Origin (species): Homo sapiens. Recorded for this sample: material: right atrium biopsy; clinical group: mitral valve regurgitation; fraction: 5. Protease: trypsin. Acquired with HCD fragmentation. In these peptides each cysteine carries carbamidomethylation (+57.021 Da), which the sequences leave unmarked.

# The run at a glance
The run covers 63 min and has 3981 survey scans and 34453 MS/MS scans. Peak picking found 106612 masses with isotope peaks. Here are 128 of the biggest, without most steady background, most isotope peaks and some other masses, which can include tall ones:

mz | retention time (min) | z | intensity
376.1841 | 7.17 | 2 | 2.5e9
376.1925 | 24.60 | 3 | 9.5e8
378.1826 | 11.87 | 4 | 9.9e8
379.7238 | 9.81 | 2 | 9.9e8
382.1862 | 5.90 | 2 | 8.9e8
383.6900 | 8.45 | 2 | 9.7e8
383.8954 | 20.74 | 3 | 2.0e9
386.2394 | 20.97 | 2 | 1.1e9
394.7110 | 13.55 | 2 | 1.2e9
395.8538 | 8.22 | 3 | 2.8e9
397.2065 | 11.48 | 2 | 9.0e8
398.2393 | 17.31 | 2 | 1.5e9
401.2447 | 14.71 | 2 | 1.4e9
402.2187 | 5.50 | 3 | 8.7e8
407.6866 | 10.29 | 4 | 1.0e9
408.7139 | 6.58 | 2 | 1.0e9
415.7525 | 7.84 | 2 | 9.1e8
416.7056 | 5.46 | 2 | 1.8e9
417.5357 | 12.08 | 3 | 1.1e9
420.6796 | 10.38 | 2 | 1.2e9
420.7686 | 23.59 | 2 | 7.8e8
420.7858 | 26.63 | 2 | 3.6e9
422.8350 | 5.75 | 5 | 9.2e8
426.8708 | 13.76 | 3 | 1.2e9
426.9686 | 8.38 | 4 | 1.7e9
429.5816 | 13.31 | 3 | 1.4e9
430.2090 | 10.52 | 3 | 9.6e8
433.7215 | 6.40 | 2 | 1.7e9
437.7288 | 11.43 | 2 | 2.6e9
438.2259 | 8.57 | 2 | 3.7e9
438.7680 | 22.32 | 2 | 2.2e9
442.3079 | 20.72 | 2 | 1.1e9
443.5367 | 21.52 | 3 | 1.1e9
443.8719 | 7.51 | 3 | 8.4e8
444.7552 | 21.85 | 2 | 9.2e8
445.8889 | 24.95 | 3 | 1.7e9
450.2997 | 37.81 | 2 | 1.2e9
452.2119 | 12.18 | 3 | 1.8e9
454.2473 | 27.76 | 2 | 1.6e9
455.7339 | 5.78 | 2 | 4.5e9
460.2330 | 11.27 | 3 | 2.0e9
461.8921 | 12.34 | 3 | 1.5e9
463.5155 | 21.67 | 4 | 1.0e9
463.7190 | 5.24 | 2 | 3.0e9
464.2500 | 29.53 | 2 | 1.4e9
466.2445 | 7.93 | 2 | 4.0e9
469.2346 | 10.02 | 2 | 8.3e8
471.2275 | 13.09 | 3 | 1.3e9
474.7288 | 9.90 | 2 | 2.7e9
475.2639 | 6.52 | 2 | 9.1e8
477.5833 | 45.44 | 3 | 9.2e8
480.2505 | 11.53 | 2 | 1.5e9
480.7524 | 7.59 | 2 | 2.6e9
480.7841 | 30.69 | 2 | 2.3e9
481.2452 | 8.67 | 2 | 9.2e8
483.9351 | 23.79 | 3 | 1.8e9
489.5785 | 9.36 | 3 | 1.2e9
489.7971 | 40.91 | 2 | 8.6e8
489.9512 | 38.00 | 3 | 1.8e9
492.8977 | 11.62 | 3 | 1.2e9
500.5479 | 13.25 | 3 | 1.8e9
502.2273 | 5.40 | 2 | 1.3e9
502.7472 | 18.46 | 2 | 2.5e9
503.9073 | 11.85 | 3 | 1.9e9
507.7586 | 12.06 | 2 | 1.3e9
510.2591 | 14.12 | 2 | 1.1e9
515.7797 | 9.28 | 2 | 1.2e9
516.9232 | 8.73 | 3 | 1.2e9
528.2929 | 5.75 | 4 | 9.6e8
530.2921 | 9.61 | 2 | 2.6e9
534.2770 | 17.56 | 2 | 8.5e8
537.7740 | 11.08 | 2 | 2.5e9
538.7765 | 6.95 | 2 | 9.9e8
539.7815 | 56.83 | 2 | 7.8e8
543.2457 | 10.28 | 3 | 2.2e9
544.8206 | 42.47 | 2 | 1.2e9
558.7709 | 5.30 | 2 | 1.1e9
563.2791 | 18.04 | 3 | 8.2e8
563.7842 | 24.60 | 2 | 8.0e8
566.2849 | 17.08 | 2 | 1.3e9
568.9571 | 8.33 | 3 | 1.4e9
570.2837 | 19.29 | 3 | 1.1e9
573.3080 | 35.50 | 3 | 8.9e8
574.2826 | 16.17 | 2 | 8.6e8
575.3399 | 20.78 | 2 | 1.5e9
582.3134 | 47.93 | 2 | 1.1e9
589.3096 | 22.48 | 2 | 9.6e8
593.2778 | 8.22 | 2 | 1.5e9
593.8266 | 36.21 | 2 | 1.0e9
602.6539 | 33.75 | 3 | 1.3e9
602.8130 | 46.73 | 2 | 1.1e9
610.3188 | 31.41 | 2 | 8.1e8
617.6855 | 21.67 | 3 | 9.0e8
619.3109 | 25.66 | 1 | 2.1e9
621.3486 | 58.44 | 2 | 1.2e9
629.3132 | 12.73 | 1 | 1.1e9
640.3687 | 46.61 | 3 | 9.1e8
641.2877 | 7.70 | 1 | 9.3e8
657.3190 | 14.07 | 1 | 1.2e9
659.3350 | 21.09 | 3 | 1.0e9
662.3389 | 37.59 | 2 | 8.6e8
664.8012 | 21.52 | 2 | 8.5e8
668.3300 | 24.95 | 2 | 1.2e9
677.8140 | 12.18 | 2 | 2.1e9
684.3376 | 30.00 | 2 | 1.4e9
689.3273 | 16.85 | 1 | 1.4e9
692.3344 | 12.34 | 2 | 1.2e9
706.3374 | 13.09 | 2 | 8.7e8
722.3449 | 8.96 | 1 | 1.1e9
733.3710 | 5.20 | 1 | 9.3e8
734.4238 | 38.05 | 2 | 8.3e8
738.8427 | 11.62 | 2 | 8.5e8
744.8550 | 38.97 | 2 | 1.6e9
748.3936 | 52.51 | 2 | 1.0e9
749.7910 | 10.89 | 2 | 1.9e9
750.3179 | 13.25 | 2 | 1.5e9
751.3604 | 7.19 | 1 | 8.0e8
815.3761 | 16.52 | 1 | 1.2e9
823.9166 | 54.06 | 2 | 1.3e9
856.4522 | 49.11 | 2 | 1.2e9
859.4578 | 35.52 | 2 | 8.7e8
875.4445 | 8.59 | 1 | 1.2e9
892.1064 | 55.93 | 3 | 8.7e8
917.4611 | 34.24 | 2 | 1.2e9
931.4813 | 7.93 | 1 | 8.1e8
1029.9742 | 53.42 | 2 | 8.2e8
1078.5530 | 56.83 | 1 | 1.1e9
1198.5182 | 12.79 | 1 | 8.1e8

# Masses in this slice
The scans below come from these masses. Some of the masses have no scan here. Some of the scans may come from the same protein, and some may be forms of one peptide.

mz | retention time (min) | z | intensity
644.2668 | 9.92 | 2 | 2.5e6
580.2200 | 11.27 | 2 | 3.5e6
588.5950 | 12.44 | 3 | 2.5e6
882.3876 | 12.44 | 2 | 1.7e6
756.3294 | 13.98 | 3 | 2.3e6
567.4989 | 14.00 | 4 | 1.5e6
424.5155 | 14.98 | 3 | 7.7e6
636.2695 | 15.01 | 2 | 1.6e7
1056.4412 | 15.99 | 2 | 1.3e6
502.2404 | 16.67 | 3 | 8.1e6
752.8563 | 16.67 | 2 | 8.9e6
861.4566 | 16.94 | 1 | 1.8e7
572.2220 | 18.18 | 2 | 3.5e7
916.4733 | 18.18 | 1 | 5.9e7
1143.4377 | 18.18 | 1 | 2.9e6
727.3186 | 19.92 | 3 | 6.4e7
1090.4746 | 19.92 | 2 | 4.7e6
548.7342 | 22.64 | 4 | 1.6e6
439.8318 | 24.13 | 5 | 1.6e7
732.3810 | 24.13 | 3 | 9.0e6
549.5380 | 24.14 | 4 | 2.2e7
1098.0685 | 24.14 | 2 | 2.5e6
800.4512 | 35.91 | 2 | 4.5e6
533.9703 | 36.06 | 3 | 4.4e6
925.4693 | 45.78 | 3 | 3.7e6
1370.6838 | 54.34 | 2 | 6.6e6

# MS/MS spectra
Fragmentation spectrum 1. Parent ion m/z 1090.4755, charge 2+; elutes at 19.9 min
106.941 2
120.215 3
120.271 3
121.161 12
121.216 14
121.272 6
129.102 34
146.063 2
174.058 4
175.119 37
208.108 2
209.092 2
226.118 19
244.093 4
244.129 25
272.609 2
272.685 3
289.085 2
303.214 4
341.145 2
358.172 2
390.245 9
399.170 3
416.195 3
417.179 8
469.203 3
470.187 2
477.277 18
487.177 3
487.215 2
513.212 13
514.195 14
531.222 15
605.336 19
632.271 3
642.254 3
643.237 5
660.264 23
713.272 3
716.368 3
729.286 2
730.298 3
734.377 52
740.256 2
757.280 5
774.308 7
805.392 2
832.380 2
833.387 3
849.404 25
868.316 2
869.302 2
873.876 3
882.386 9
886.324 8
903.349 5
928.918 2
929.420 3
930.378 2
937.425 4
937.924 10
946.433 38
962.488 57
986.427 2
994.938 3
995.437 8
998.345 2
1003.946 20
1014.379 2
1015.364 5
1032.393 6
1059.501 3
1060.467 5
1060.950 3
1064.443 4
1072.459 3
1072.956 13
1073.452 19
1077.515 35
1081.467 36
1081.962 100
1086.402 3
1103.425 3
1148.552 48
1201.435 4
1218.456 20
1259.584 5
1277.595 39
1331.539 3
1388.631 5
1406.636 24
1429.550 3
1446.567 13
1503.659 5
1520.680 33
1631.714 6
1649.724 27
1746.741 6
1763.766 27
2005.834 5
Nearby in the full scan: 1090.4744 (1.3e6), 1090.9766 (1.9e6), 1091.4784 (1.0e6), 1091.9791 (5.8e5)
Peak assignments:
mz,ion
146.063,a1
174.058,b1
175.119,y1
244.093,int NE
244.129,int DK
289.085,b2
303.214,y2
358.172,int DKN
390.245,y3
399.170,b3-18
417.179,b3
477.277,y4
487.177,int NENE
487.215,int DKNE
513.212,b4-18
514.195,b4-17
531.222,b4
605.336,y5
632.271,a5
642.254,b5-18
643.237,b5-17
660.264,b5
716.368,y6-18
734.377,y6
757.280,b6-17
774.308,b6
832.380,y7-17
849.404,y7
873.876,y15-17^2
882.386,y15^2
886.324,b7-17
903.349,b7
937.425,y16-18^2
937.924,y16-17^2
946.433,y16^2
962.488,y8
994.938,y17-18^2
995.437,y17-17^2
1003.946,y17^2
1014.379,b8-18
1015.364,b8-17
1032.393,b8
1059.501,y9-18
1077.515,y9
1081.467,parent-18^2
1081.962,parent-17^2
1086.402,b9-17
1103.425,b9
1148.552,y10
1201.435,b10-17
1218.456,b10
1259.584,y11-18
1277.595,y11
1331.539,b11
1388.631,y12-18
1406.636,y12
1429.550,b12-17
1446.567,b12
1503.659,y13-17
1520.680,y13
1631.714,y14-18
1649.724,y14
1746.741,y15-17
1763.766,y15
2005.834,b17
ID: (+42.01)-MDKNENEEADLDEQSSKR
Conf.: secure
Source protein: Protein phosphatase 1 regulatory subunit 12B (PPP1R12B, O60237)

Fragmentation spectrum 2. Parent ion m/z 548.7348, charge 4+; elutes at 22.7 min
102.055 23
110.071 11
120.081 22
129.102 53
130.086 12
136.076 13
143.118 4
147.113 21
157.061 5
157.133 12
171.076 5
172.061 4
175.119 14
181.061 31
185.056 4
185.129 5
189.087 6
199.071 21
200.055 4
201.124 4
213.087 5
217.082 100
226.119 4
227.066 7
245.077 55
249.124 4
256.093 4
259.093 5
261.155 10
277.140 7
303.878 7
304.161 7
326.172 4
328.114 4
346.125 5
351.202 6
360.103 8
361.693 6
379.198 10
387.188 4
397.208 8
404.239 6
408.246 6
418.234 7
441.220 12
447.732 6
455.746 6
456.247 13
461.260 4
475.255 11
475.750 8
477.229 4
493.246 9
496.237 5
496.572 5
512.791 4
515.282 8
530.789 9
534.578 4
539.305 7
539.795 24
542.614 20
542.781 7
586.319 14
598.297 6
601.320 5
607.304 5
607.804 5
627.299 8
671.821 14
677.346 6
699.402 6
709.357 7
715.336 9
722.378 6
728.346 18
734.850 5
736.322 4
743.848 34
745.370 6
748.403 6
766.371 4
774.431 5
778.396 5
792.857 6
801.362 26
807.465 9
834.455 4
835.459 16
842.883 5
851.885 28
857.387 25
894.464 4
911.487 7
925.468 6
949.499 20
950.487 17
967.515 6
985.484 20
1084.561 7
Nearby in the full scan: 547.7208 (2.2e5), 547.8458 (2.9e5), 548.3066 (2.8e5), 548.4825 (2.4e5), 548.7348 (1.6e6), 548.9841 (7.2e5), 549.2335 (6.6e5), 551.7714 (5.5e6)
Peak assignments:
mz,ion
102.055,E immonium
110.071,H immonium
175.119,y1
217.082,a2
227.066,b2-18
245.077,b2
259.093,int EE
304.161,y2
328.114,int DET-18
346.125,int DET
360.103,b3
441.220,y3
477.229,y11^3
493.246,y7^2
496.237,y12^3
496.572,y12^3 M+1
534.578,y13^3
542.781,y8^2
598.297,y9-18^2
607.304,y9^2
607.804,y9^2 M+1
627.299,y4
671.821,y10^2
715.336,y11^2
728.346,y5
734.850,y12-18^2
743.848,y12^2
792.857,y13-17^2
801.362,y13^2
842.883,y14-18^2
851.885,y14^2
857.387,y6
985.484,y7
1084.561,y8
ID: DEDETDGSEEVKETWHER at M+1
Conf.: secure
Source protein: Protein phosphatase 1 regulatory subunit 12B (PPP1R12B, O60237)

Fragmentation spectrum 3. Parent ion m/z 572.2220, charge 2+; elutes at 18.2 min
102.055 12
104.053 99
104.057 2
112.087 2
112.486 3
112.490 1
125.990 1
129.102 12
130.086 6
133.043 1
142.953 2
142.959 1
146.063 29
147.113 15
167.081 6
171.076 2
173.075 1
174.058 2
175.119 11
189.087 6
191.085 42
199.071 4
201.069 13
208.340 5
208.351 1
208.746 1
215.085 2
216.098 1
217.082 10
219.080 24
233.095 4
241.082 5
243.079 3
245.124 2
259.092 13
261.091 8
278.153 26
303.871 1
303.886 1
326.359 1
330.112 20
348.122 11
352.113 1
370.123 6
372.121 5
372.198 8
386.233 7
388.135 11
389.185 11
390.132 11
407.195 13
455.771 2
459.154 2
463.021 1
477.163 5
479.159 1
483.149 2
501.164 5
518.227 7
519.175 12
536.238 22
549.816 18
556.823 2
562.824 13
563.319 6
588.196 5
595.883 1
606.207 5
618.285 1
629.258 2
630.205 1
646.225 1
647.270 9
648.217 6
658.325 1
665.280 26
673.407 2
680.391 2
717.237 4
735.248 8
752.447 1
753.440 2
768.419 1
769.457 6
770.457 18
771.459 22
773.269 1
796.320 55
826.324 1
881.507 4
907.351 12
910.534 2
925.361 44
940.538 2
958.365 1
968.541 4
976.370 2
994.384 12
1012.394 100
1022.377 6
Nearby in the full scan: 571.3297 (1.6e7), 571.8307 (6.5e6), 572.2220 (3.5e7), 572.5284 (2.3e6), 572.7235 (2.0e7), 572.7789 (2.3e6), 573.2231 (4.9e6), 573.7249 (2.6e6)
Peak assignments:
mz,ion
102.055,E immonium
104.053,M immonium
129.102,y1-18
130.086,y1-17
147.113,y1
189.087,int SE-28
191.085,a2
199.071,int SE-18
201.069,b2-18
217.082,int SE
219.080,b2
233.095,int EM-28
241.082,int EE-18
243.079,int EM-18
259.092,int EE
261.091,int EM
278.153,y2
330.112,b3-18
348.122,b3
370.123,int EEE-18
372.121,int EME-18
388.135,int EEE
389.185,y3-18
390.132,int EME
407.195,y3
477.163,int SEME
479.159,b4
518.227,y4-18
519.175,int EMEE
536.238,y4
647.270,y5-18
665.280,y5
796.320,y6
907.351,y7-18
925.361,y7
994.384,y8-18
1012.394,y8
ID: MSEMEEEMK
Conf.: secure
Source protein: Protein phosphatase 1 regulatory subunit 12B (PPP1R12B, O60237)

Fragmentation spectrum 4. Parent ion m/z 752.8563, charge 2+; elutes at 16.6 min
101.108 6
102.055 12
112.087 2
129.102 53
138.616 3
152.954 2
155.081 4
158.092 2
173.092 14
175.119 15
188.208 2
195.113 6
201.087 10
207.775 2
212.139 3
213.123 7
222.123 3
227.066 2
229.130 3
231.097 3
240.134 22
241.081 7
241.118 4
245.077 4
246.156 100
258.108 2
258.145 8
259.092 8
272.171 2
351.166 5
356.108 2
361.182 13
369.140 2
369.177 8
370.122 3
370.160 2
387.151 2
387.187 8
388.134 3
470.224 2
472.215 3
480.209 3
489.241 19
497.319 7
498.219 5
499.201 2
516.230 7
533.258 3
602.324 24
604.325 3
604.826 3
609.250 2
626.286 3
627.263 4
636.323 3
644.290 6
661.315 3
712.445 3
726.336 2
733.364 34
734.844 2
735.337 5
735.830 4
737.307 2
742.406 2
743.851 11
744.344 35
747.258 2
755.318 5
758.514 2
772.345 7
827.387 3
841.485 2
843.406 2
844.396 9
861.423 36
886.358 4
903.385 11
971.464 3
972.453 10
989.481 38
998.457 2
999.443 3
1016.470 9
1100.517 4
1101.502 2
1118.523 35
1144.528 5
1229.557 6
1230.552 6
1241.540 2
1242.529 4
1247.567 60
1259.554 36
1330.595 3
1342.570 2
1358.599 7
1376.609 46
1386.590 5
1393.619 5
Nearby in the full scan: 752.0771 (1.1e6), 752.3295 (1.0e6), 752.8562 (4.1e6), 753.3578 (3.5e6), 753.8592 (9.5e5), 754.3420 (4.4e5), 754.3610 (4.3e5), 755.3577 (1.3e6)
Peak assignments:
mz,ion
101.108,a1
102.055,E immonium
112.087,R-17 immonium
158.092,y1-17
175.119,y1
229.130,y2-17
231.097,int EE-28
240.134,b2-18
241.081,int EE-18
241.118,b2-17
246.156,y2
258.108,int EQ
258.145,b2
259.092,int EE
361.182,y3
369.140,int EEQ-18
369.177,b3-18
370.122,int EEE-18
370.160,b3-17
387.151,int EEQ
387.187,b3
388.134,int EEE
472.215,y4-17
489.241,y4
498.219,b4-18
499.201,b4-17
516.230,b4
602.324,y5
627.263,b5-17
644.290,b5
733.364,y6
743.851,parent-18^2
744.344,parent-17^2
755.318,b6-17
772.345,b6
843.406,y7-18
844.396,y7-17
861.423,y7
886.358,b7-17
903.385,b7
971.464,y8-18
972.453,y8-17
989.481,y8
998.457,b8-18
999.443,b8-17
1016.470,b8
1100.517,y9-18
1101.502,y9-17
1118.523,y9
1144.528,b9
1229.557,y10-18
1230.552,y10-18 M+1
1241.540,b10-18
1242.529,b10-17
1247.567,y10
1259.554,b10
1330.595,b11
1358.599,y11-18
1376.609,y11
ID: KEEEQQMLQDAR
Conf.: secure
Source protein: Protein phosphatase 1 regulatory subunit 12B (PPP1R12B, O60237)

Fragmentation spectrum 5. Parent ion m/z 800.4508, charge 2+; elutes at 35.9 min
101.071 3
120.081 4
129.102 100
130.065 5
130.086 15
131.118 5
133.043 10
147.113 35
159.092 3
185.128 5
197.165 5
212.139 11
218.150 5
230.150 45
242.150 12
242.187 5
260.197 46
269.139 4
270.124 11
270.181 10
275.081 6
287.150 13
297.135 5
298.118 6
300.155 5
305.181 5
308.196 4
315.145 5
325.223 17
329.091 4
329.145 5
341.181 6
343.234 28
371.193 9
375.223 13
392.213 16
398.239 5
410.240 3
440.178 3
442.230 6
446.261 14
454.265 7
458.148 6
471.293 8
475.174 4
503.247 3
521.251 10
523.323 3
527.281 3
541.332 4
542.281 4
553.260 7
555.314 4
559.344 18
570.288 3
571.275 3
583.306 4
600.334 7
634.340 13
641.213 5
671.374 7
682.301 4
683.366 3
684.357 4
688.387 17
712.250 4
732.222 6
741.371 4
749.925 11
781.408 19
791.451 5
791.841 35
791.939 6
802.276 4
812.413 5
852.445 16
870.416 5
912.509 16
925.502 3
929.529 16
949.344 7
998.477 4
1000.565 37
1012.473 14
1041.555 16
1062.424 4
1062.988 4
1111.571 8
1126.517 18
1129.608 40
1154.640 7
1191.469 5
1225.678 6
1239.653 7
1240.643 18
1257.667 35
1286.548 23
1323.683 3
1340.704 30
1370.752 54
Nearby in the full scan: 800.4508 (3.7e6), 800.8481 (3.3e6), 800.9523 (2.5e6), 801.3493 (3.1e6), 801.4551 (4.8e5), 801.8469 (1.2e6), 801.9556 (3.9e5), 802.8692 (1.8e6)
Peak assignments:
mz,ion
101.071,Q immonium
129.102,y1-18
130.086,y1-17
147.113,y1
185.128,int LA
212.139,b2-18
230.150,b2
242.150,int LQ
242.187,y2-18
260.197,y2
300.155,int LAD
325.223,b3-18
329.145,int QEA
343.234,b3
371.193,int LQE
375.223,y3
442.230,int LQEA
446.261,y4
454.265,b4-17
471.293,b4
541.332,y5-18
559.344,y5
583.306,b5-17
600.334,b5
671.374,b6
688.387,y6
749.925,y13^2
791.451,parent-18^2
791.939,parent-17^2
912.509,b8
929.529,y8
1000.565,y9
1041.555,b9
1129.608,y10
1154.640,b10
1225.678,b11
1239.653,y11-18
1240.643,y11-17
1257.667,y11
1323.683,b12-17
1340.704,b12
1370.752,y12
ID: TKLQEAQLELADIK
Conf.: secure
Source protein: Protein phosphatase 1 regulatory subunit 12B (PPP1R12B, O60237)
Probably co-isolated: QWCNCAFLESSAK (2+), giving y2 218.150, y3 305.181, b2 315.145, y4 392.213, b3 475.174, y6 634.340, y7 781.408, y8 852.445, y9 1012.473, y10 1126.517, y11 1286.548

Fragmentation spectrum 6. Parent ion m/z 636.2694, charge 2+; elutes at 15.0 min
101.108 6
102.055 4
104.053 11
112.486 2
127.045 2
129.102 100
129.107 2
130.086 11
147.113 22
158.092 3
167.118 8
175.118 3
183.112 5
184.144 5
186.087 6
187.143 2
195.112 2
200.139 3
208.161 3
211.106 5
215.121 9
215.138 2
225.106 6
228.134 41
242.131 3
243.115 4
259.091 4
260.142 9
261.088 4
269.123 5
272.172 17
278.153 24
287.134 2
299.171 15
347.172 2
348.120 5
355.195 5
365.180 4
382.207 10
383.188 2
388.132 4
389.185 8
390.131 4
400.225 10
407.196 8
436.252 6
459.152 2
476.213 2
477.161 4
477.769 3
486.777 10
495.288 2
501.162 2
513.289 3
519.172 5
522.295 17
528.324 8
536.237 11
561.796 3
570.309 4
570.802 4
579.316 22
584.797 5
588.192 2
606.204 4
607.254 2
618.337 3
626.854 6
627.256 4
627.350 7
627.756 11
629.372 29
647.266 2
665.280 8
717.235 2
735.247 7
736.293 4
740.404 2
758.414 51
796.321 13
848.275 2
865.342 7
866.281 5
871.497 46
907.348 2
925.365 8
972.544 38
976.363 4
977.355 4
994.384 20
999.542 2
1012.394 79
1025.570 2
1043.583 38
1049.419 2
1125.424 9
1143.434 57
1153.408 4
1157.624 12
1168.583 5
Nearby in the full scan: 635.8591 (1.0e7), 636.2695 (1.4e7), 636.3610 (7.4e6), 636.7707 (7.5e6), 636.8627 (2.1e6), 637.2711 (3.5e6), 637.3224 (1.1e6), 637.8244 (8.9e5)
Compared with scan 3, the neutral mass is about 128.09 Da heavier. Shared peaks include that scan's y1, y2, y3, y4, y5, y6, y7 and y8. Moved by the same mass: that scan's b2 to 347.172 (b3 here), b3 to 476.213 (b4 here), b4 to 607.254 (b5 here).
Peak assignments:
mz,ion
101.108,a1
102.055,E immonium
104.053,M immonium
129.102,y1-18
130.086,y1-17
147.113,y1
242.131,b2-18
243.115,b2-17
260.142,b2
278.153,y2
347.172,b3
348.120,int MSE
388.132,int EEE
389.185,y3-18
390.131,int EME
407.196,y3
476.213,b4
477.161,int SEME
519.172,int EMEE
536.237,y4
607.254,b5
627.756,parent-17^2
647.266,y5-18
665.280,y5
736.293,b6
796.321,y6
865.342,b7
907.348,y7-18
925.365,y7
977.355,b8-17
994.384,b8
1012.394,y8
1125.424,b9
1143.434,y9
ID: KMSEMEEEMK
Conf.: secure
Source protein: Protein phosphatase 1 regulatory subunit 12B (PPP1R12B, O60237)
Probably co-isolated: INATLETKQPR (2+), giving y1 175.118, b2 228.134, y2 272.172, b3 299.171, y4 528.324, y5 629.372, y6 758.414, y7 871.497, y8 972.544, b9 999.542, y9 1043.583, y10 1157.624

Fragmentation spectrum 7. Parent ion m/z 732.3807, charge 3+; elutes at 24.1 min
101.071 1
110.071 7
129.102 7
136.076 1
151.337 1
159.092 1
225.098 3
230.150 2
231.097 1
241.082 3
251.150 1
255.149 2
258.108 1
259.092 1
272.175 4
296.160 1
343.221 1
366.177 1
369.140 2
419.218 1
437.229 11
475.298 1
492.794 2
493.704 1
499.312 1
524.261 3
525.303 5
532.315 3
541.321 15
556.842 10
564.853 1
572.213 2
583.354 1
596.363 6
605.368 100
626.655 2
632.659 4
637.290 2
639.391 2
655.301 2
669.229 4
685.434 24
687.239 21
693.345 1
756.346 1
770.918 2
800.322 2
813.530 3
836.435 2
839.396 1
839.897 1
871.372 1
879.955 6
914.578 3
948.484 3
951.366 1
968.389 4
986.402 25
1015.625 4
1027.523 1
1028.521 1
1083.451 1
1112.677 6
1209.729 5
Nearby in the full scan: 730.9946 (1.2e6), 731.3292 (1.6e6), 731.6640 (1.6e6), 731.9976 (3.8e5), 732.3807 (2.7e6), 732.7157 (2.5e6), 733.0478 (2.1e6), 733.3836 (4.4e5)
Peak assignments:
mz,ion
110.071,H immonium
129.102,y1-18
159.092,W immonium
225.098,int HS
230.150,int TK
251.150,int LH
272.175,a2
296.160,int PPT
343.221,y6^2
419.218,b3-18
437.229,b3
475.298,y4
493.704,b8^2
499.312,y9-18^2
524.261,b4
525.303,int PPTTK
556.842,y10^2
596.363,y11-18^2
605.368,y11^2
632.659,y17^3
637.290,b5-18
655.301,b5
685.434,y6
756.346,b6
770.918,y14^2
813.530,y7
836.435,y15^2
871.372,b7
879.955,y16^2
914.578,y8
948.484,y17^2
968.389,b8-18
986.402,b8
1015.625,y9
1083.451,b9
1112.677,y10
1209.729,y11
ID: WLHSMTDDPPTTKPLTARK
Conf.: secure
Source protein: NADH dehydrogenase [ubiquinone] 1 alpha subcomplex subunit 12 (NDUFA12, Q9UI09)

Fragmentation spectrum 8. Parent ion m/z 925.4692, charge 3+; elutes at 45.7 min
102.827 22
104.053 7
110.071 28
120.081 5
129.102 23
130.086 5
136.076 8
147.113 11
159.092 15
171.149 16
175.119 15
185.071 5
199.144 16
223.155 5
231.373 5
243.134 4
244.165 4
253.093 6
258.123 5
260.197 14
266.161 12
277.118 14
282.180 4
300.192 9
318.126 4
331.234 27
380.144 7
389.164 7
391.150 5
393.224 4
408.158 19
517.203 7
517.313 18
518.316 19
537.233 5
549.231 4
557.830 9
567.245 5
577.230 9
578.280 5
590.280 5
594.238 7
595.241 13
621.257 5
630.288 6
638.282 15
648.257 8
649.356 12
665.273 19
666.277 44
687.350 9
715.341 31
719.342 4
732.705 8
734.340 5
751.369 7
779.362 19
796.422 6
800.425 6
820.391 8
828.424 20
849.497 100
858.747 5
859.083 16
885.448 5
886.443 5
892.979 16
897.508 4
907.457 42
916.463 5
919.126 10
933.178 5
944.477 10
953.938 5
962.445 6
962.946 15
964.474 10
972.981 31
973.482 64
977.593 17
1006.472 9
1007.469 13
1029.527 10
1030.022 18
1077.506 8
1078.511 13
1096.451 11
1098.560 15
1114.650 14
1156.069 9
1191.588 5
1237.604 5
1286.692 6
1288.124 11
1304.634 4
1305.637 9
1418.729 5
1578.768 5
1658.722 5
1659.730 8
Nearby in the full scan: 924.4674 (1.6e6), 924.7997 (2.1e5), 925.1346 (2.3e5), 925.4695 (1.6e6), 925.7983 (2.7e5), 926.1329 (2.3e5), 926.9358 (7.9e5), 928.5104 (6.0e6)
Peak assignments:
mz,ion
104.053,M immonium
110.071,H immonium
120.081,F immonium
136.076,Y immonium
171.149,a2
175.119,y1
199.144,b2
282.180,b3-18
300.192,b3
380.144,int TYD
393.224,y3
517.203,int TYDH
557.830,y9^2
578.280,b5
687.350,a6
715.341,b6
800.425,a7
828.424,b7
849.497,y7
858.747,y22^3
859.083,y22^3 M+1
885.448,b8
886.443,b8 M+1
919.126,parent-17^3
944.477,y16^2
953.938,b17-17^2
962.445,b17^2
962.946,b17^2 M+1
972.981,y17^2
973.482,y17^2 M+1
977.593,y8
1029.527,y18^2
1030.022,y18^2 M+1
1114.650,y9
1286.692,y11
1658.722,b15
1659.730,b15 M+1
ID: VVTYDHIGPNVCMGDHKPVFLAFR at M+2
Conf.: secure
Source protein: Inositol polyphosphate-5-phosphatase A (INPP5A, Q14642)

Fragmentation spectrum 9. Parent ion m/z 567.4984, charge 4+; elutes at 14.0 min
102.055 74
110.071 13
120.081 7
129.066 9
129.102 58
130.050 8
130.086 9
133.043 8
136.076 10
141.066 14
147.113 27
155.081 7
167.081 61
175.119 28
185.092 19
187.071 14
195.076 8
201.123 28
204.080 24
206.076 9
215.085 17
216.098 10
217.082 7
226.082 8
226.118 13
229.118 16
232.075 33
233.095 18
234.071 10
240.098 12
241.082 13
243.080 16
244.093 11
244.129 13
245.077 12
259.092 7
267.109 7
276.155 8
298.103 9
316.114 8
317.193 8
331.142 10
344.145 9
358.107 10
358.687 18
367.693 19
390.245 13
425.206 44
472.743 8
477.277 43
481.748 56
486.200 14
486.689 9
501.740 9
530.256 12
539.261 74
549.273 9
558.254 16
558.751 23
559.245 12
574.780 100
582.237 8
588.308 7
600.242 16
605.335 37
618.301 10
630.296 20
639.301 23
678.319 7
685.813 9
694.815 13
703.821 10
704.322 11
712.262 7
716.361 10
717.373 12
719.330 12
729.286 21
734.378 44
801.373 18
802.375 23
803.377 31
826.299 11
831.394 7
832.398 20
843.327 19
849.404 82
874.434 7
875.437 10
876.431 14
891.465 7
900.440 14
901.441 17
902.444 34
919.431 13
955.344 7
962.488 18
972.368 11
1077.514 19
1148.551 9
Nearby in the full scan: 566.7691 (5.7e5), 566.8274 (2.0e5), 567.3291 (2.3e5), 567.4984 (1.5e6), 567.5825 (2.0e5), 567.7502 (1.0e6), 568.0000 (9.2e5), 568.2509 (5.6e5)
Compared with scan 1, the neutral mass is about 87.03 Da heavier. Recurring here: that scan's y3, y4, y5, y6, y7, y8, y9 and y10.
Peak assignments:
mz,ion
102.055,a1
175.119,y1
187.071,int AD
201.123,int DL-28
216.098,int QS
217.082,int DE-28
229.118,int DL
233.095,a2
241.082,int EE-18
243.080,b2-18
244.093,b4-17^2
244.129,int DK
245.077,int DE
259.092,int EE
298.103,int EAD-18
316.114,int EAD
344.145,int DLD
358.107,b3-18
358.687,y6-18^2
367.693,y6^2
390.245,y3
425.206,y7^2
472.743,y8-18^2
477.277,y4
481.748,y8^2
486.200,b4-18
486.689,b8-18^2
530.256,y9-18^2
539.261,y9^2
574.780,y10^2
588.308,y5-17
600.242,b5-18
605.335,y5
630.296,y11-18^2
639.301,y11^2
694.815,y12-18^2
703.821,y12^2
704.322,y12^2 M+1
716.361,y6-18
729.286,b6-18
734.378,y6
831.394,y7-18
843.327,b7-18
849.404,y7
962.488,y8
972.368,b8-18
1077.514,y9
1148.551,y10
ID: EMDKNENEEADLDEQSSKR
Conf.: secure
Source protein: Protein phosphatase 1 regulatory subunit 12B (PPP1R12B, O60237)

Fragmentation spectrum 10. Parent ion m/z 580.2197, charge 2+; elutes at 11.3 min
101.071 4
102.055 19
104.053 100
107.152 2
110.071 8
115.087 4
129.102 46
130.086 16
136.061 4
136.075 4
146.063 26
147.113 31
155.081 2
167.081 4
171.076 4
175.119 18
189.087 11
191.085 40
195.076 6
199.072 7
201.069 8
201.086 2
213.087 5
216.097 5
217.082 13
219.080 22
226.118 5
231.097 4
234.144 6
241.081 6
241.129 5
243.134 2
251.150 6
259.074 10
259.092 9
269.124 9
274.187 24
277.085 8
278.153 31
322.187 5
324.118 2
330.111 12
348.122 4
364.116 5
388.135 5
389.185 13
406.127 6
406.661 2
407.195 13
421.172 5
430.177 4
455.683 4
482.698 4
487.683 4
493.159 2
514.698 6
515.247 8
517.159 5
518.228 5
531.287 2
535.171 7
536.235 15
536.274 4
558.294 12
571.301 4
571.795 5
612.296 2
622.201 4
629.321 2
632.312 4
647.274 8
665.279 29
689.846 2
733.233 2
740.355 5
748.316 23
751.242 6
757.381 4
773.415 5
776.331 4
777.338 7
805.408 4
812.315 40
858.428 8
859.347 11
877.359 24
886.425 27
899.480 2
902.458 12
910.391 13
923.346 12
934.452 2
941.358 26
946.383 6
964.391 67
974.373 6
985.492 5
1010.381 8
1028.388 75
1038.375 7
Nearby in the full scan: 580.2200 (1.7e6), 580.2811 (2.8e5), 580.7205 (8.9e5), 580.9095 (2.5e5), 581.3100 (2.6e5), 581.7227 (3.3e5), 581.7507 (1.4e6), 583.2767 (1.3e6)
Against scan 3, the neutral mass is about 16.00 Da heavier. Recurring here: scan 3's b2, b3, y1, y2, y3, y4 and y5. Shifted by that mass: that scan's y6 to 812.315, y7 to 941.358, y8 to 1028.388.
Peak assignments:
mz,ion
102.055,E immonium
104.053,M immonium
129.102,y1-18
130.086,y1-17
147.113,y1
189.087,int SE-28
191.085,a2
199.072,int SE-18
201.069,b2-18
217.082,int SE
219.080,b2
231.097,int EE-28
241.081,int EE-18
259.074,int EM(+15.99)-18
259.092,int EE
277.085,int EM(+15.99)
278.153,y2
330.111,b3-18
348.122,b3
364.116,int SEM(+15.99)
388.135,int EEE
389.185,y3-18
406.127,int EM(+15.99)E
406.661,y6^2
407.195,y3
482.698,y8-64^2
493.159,int SEM(+15.99)E
514.698,y8^2
518.228,y4-18
535.171,int EM(+15.99)EE
536.235,y4
647.274,y5-18
665.279,y5
748.316,y6-64
812.315,y6
877.359,y7-64
923.346,y7-18
941.358,y7
964.391,y8-64
1010.381,y8-18
1028.388,y8
ID: MSEM(+15.99)EEEMK
Conf.: secure
Source protein: Protein phosphatase 1 regulatory subunit 12B (PPP1R12B, O60237)

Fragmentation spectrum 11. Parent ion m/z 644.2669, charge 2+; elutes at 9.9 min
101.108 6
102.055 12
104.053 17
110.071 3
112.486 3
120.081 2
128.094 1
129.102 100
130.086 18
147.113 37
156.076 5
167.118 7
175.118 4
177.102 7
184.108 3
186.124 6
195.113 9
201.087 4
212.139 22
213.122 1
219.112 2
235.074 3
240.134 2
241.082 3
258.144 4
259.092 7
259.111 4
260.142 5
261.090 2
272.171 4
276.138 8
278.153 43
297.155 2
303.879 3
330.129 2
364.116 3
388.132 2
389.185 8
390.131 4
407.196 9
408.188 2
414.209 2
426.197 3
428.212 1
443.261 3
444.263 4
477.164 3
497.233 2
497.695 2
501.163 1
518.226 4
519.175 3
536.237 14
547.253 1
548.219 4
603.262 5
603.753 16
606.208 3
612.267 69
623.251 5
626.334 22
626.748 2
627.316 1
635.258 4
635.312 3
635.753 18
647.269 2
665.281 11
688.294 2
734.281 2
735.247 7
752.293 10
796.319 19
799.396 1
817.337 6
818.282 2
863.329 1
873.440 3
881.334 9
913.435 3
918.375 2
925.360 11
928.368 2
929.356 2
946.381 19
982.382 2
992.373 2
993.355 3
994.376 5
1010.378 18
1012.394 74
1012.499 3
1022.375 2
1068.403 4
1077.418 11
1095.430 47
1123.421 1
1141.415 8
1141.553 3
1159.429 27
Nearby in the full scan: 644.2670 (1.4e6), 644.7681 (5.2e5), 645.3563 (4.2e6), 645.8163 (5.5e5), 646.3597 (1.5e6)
Against scan 6, the neutral mass is about 15.99 Da heavier. Shared peaks include scan 6's y1, y2, y3, y4, y5, y6, y7 and y8. Moved by the same mass: scan 6's b2 to 276.138, b5 to 623.251, b6 to 752.293, b7 to 881.334, b8 to 1010.378.
Peak assignments:
mz,ion
101.108,a1
102.055,E immonium
104.053,M immonium
129.102,y1-18
130.086,y1-17
147.113,y1
212.139,b2-64
235.074,int M(+15.99)S
241.082,int EE-18
259.092,int EE
259.111,b2-17
260.142,y2-18
261.090,int EM
276.138,b2
278.153,y2
364.116,int M(+15.99)SE
388.132,int EEE
389.185,y3-18
390.131,int EME
407.196,y3
428.212,b4-64
477.164,int SEME
497.695,y8-18^2
518.226,y4-18
519.175,int EMEE
536.237,y4
612.267,parent-64^2
623.251,b5
635.258,parent-18^2
635.753,parent-17^2
647.269,y5-18
665.281,y5
688.294,b6-64
734.281,b6-18
752.293,b6
796.319,y6
817.337,b7-64
863.329,b7-18
881.334,b7
925.360,y7
946.381,b8-64
982.382,a8
992.373,b8-18
993.355,b8-17
994.376,y8-18
1010.378,b8
1012.394,y8
1077.418,b9-64
1095.430,y9-64
1141.415,b9
1159.429,y9
ID: KM(+15.99)SEMEEEMK
Conf.: secure
Source protein: Protein phosphatase 1 regulatory subunit 12B (PPP1R12B, O60237)

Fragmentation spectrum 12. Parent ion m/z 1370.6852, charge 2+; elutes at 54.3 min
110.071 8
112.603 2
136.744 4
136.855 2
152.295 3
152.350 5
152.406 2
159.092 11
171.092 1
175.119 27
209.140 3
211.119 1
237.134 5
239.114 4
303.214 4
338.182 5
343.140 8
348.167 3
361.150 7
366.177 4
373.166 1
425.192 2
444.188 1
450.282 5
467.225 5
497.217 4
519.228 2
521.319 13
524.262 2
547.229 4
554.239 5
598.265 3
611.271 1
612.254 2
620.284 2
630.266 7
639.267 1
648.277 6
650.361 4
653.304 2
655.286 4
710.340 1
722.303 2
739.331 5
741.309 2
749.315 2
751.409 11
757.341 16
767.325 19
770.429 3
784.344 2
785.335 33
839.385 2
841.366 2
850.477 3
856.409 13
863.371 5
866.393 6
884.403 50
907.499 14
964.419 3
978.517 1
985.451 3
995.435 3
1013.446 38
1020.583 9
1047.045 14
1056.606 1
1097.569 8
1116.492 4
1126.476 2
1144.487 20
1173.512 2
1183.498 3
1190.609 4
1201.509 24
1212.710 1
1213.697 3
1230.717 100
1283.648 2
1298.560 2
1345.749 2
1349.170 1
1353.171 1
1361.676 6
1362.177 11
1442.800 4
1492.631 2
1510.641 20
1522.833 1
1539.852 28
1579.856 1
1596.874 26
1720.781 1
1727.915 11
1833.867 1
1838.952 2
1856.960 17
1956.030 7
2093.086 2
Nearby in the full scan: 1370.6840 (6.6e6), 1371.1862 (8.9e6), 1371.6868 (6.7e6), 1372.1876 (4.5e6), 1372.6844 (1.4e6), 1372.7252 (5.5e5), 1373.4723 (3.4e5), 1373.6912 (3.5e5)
Peak assignments: none
ID: unassigned

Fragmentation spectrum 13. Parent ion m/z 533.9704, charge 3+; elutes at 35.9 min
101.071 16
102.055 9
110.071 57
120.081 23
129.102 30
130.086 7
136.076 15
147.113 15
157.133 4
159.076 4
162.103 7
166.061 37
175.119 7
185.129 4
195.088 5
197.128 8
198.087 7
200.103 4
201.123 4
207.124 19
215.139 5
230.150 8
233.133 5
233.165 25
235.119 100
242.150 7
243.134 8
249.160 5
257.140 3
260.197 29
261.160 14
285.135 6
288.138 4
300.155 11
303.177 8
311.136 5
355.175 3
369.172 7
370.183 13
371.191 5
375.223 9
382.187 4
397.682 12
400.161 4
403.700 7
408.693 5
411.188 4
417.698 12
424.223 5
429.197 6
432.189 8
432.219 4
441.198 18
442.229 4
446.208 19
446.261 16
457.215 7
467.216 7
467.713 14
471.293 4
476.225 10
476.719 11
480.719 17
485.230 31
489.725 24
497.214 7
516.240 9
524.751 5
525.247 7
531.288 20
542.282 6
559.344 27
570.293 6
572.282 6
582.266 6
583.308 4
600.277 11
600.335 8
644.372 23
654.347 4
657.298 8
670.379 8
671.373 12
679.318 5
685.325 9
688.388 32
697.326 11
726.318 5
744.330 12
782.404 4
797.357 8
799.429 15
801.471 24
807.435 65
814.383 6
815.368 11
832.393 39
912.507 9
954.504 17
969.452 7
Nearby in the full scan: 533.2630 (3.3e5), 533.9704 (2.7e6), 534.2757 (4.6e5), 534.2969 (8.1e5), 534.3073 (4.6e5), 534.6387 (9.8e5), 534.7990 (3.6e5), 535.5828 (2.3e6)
The same neutral mass as scan 5, at another charge and at about the same time. Shared peaks include scan 5's b6, b8, y1, y2, y3, y4, y5 and y6.
Peak assignments:
mz,ion
101.071,Q immonium
102.055,E immonium
129.102,y1-18
130.086,y1-17
147.113,y1
230.150,b2
260.197,y2
375.223,y3
446.261,y4
471.293,b4
559.344,y5
583.308,b5-17
600.335,b5
654.347,b6-17
670.379,y6-18
671.373,b6
688.388,y6
782.404,b7-17
799.429,b7
801.471,y7
912.507,b8
ID: TKLQEAQLELADIK
Conf.: secure
Source protein: Protein phosphatase 1 regulatory subunit 12B (PPP1R12B, O60237)

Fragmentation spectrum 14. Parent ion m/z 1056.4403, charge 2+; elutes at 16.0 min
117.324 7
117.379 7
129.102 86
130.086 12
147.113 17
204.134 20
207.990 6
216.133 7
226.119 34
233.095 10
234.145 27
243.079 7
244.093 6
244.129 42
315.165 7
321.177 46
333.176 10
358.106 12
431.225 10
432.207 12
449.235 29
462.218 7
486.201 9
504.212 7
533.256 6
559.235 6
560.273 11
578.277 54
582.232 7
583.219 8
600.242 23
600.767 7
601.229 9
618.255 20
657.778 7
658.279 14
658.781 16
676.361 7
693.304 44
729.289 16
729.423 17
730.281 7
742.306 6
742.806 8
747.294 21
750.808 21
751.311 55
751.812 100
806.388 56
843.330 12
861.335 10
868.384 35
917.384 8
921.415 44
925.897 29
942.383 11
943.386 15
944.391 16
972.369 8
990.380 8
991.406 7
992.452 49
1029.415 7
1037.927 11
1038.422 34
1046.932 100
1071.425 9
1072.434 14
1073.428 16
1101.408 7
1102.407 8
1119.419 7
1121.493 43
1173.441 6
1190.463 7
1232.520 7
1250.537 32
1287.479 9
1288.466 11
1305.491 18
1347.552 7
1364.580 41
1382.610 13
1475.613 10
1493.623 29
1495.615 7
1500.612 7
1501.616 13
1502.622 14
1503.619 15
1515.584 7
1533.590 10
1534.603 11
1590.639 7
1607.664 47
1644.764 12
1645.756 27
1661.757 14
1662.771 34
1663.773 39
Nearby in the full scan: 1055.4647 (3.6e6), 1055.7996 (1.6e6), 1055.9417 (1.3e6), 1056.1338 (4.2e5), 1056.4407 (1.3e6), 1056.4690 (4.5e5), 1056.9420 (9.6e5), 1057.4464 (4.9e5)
Peak assignments:
mz,ion
129.102,y1-18
130.086,y1-17
147.113,y1
216.133,y2-18
233.095,a2
234.145,y2
243.079,b2-18
244.093,int NE
244.129,int DK
321.177,y3
358.106,b3-18
431.225,y4-18
432.207,y4-17
449.235,y4
486.201,b4-18
504.212,b4
560.273,y5-18
578.277,y5
600.242,b5-18
601.229,b5-17
618.255,b5
693.304,y6
729.289,b6-18
747.294,b6
806.388,y7
843.330,b7-18
861.335,b7
868.384,y15^2
917.384,y16-17^2
921.415,y8
925.897,y16^2
972.369,b8-18
990.380,b8
992.452,y9
1046.932,parent-18^2
1101.408,b9-18
1102.407,b9-17
1119.419,b9
1121.493,y10
1173.441,b10-17
1190.463,b10
1232.520,y11-18
1250.537,y11
1287.479,b11-18
1288.466,b11-17
1305.491,b11
1347.552,y12-17
1364.580,y12
1475.613,y13-18
1493.623,y13
1515.584,b13-18
1533.590,b13
1534.603,b13 M+1
1590.639,y14-17
1607.664,y14
ID: EMDKNENEEADLDEQSSK at M+1
Conf.: secure
Source protein: Protein phosphatase 1 regulatory subunit 12B (PPP1R12B, O60237)

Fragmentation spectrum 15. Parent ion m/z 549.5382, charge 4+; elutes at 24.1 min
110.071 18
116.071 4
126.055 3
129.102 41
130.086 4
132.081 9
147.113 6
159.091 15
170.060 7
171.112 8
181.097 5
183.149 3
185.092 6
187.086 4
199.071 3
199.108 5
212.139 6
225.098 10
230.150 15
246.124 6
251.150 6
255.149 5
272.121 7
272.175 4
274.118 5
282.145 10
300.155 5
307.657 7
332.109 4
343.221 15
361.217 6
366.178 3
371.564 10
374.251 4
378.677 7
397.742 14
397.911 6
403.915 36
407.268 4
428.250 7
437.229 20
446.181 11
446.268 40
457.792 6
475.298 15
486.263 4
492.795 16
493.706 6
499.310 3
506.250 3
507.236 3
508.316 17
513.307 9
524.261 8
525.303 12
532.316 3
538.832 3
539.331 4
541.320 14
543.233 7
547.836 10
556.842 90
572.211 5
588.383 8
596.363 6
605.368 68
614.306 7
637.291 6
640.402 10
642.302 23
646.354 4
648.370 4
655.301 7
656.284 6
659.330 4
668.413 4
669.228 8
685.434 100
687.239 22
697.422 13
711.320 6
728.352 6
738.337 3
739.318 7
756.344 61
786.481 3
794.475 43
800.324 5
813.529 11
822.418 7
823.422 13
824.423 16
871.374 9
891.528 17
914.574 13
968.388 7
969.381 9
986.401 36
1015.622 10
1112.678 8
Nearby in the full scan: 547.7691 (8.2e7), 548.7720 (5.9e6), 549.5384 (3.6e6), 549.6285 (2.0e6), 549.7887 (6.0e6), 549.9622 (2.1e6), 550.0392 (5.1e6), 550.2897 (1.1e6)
The same neutral mass as scan 7, in a different charge state and at about the same time. The peaks in common include scan 7's y6, y6^2, y7, y8, y9, y10, y10^2 and y11^2.
Peak assignments:
mz,ion
110.071,H immonium
129.102,y1-18
130.086,y1-17
147.113,y1
159.091,W immonium
171.112,int PT-28
181.097,int PT-18
199.108,int PT
212.139,int TK-18
225.098,int HS
230.150,int TK
251.150,int LH
272.175,a2
282.145,int PTT-18
300.155,int PTT
332.109,int TDD
343.221,y6^2
371.564,y10^3
374.251,y3
378.677,b6^2
403.915,y11^3
407.268,y7^2
428.250,int PTTK
437.229,b3
457.792,y8^2
475.298,y4
493.706,b8^2
499.310,y9-18^2
506.250,b4-18
508.316,y9^2
524.261,b4
525.303,int PPTTK
539.331,int PLTAR
547.836,y10-18^2
556.842,y10^2
588.383,y5
596.363,y11-18^2
605.368,y11^2
637.291,b5-18
655.301,b5
668.413,y6-17
685.434,y6
728.352,a6
738.337,b6-18
756.344,b6
813.529,y7
871.374,b7
914.574,y8
968.388,b8-18
986.401,b8
1015.622,y9
1112.678,y10
ID: WLHSMTDDPPTTKPLTARK
Conf.: secure
Source protein: NADH dehydrogenase [ubiquinone] 1 alpha subcomplex subunit 12 (NDUFA12, Q9UI09)

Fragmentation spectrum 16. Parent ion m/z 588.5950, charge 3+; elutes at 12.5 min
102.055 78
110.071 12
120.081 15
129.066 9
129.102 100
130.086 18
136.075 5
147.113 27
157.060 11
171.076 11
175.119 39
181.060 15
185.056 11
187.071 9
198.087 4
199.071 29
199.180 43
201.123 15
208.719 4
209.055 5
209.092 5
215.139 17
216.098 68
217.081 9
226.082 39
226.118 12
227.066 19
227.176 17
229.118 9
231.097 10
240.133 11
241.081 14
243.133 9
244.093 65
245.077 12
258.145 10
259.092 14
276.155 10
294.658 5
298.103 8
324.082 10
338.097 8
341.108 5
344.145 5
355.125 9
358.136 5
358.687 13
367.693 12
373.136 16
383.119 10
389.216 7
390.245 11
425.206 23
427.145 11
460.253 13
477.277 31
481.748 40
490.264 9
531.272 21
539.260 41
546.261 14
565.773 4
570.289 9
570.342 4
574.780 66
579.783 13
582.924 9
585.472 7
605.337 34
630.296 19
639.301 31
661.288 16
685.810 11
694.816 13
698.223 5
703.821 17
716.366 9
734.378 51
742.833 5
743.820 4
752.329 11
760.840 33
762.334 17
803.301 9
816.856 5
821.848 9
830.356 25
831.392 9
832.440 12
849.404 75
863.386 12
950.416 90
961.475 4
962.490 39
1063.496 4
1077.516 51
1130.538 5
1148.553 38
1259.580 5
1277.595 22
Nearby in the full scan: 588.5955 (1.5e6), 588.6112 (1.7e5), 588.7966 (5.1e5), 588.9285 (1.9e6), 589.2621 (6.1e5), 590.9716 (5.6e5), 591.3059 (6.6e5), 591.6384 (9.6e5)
Compared with scan 9, this peptide measures about 503.20 Da lighter. The peaks in common include that scan's y8, y8^2, y9, y9^2, y10, y10^2, y11^2 and y12^2.
Peak assignments:
mz,ion
102.055,E immonium
175.119,y1
187.071,int AD
201.123,int DL-28
216.098,a2
217.081,int DE-28
226.082,b2-18
227.066,b2-17
229.118,int DL
231.097,int EE-28
241.081,int EE-18
244.093,b2
245.077,int DE
259.092,int EE
294.658,y5-17^2
341.108,b3-17
344.145,int DLD
355.125,int ENE-18
358.136,b3
358.687,y6-18^2
367.693,y6^2
373.136,int ENE
390.245,y3
425.206,y7^2
460.253,y4-17
477.277,y4
481.748,y8^2
539.260,y9^2
565.773,y10-18^2
574.780,y10^2
605.337,y5
630.296,y11-18^2
639.301,y11^2
694.816,y12-18^2
703.821,y12^2
716.366,y6-18
734.378,y6
752.329,y13-17^2
760.840,y13^2
816.856,y14-17^2
831.392,y7-18
849.404,y7
962.490,y8
1077.516,y9
1130.538,y10-18
1148.553,y10
1259.580,y11-18
1277.595,y11
ID: NENEEADLDEQSSKR
Conf.: secure
Source protein: Protein phosphatase 1 regulatory subunit 12B (PPP1R12B, O60237)

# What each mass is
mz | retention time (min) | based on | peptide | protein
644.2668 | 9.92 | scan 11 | KM(+15.99)SEMEEEMK | PPP1R12B
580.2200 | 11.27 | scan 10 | MSEM(+15.99)EEEMK | PPP1R12B
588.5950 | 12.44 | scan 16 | NENEEADLDEQSSKR | PPP1R12B
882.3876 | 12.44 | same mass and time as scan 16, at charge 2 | NENEEADLDEQSSKR | PPP1R12B
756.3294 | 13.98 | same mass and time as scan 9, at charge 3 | EMDKNENEEADLDEQSSKR | PPP1R12B
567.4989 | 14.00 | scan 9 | EMDKNENEEADLDEQSSKR | PPP1R12B
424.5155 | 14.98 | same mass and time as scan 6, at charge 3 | KMSEMEEEMK | PPP1R12B
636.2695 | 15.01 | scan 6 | KMSEMEEEMK | PPP1R12B
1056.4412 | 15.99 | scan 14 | EMDKNENEEADLDEQSSK at M+1 | PPP1R12B
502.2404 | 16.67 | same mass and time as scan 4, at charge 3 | KEEEQQMLQDAR | PPP1R12B
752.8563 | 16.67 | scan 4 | KEEEQQMLQDAR | PPP1R12B
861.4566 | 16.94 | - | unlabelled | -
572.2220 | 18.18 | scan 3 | MSEMEEEMK | PPP1R12B
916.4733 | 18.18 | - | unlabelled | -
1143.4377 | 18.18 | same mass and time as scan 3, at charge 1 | MSEMEEEMK | PPP1R12B
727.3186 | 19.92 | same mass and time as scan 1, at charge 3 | (+42.01)-MDKNENEEADLDEQSSKR | PPP1R12B
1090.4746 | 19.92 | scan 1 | (+42.01)-MDKNENEEADLDEQSSKR | PPP1R12B
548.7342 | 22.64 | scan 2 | DEDETDGSEEVKETWHER at M+1 | PPP1R12B
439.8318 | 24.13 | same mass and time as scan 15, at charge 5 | WLHSMTDDPPTTKPLTARK | NDUFA12
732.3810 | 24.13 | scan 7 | WLHSMTDDPPTTKPLTARK | NDUFA12
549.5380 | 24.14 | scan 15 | WLHSMTDDPPTTKPLTARK | NDUFA12
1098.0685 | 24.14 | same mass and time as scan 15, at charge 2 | WLHSMTDDPPTTKPLTARK | NDUFA12
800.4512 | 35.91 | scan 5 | TKLQEAQLELADIK | PPP1R12B
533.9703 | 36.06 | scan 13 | TKLQEAQLELADIK | PPP1R12B
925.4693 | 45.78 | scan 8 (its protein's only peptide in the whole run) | VVTYDHIGPNVCMGDHKPVFLAFR at M+2 | INPP5A (rests on one peptide)
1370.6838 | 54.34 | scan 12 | unlabelled | -

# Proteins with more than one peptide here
- Scans 1, 2, 3, 4, 5, 6, 9, 10, 11, 13, 14 and 16: 9 peptides of Protein phosphatase 1 regulatory subunit 12B (PPP1R12B, O60237). These scans cover residues 189-200, 774-792, 816-833, 898-911 and 945-954 of its 982 residues.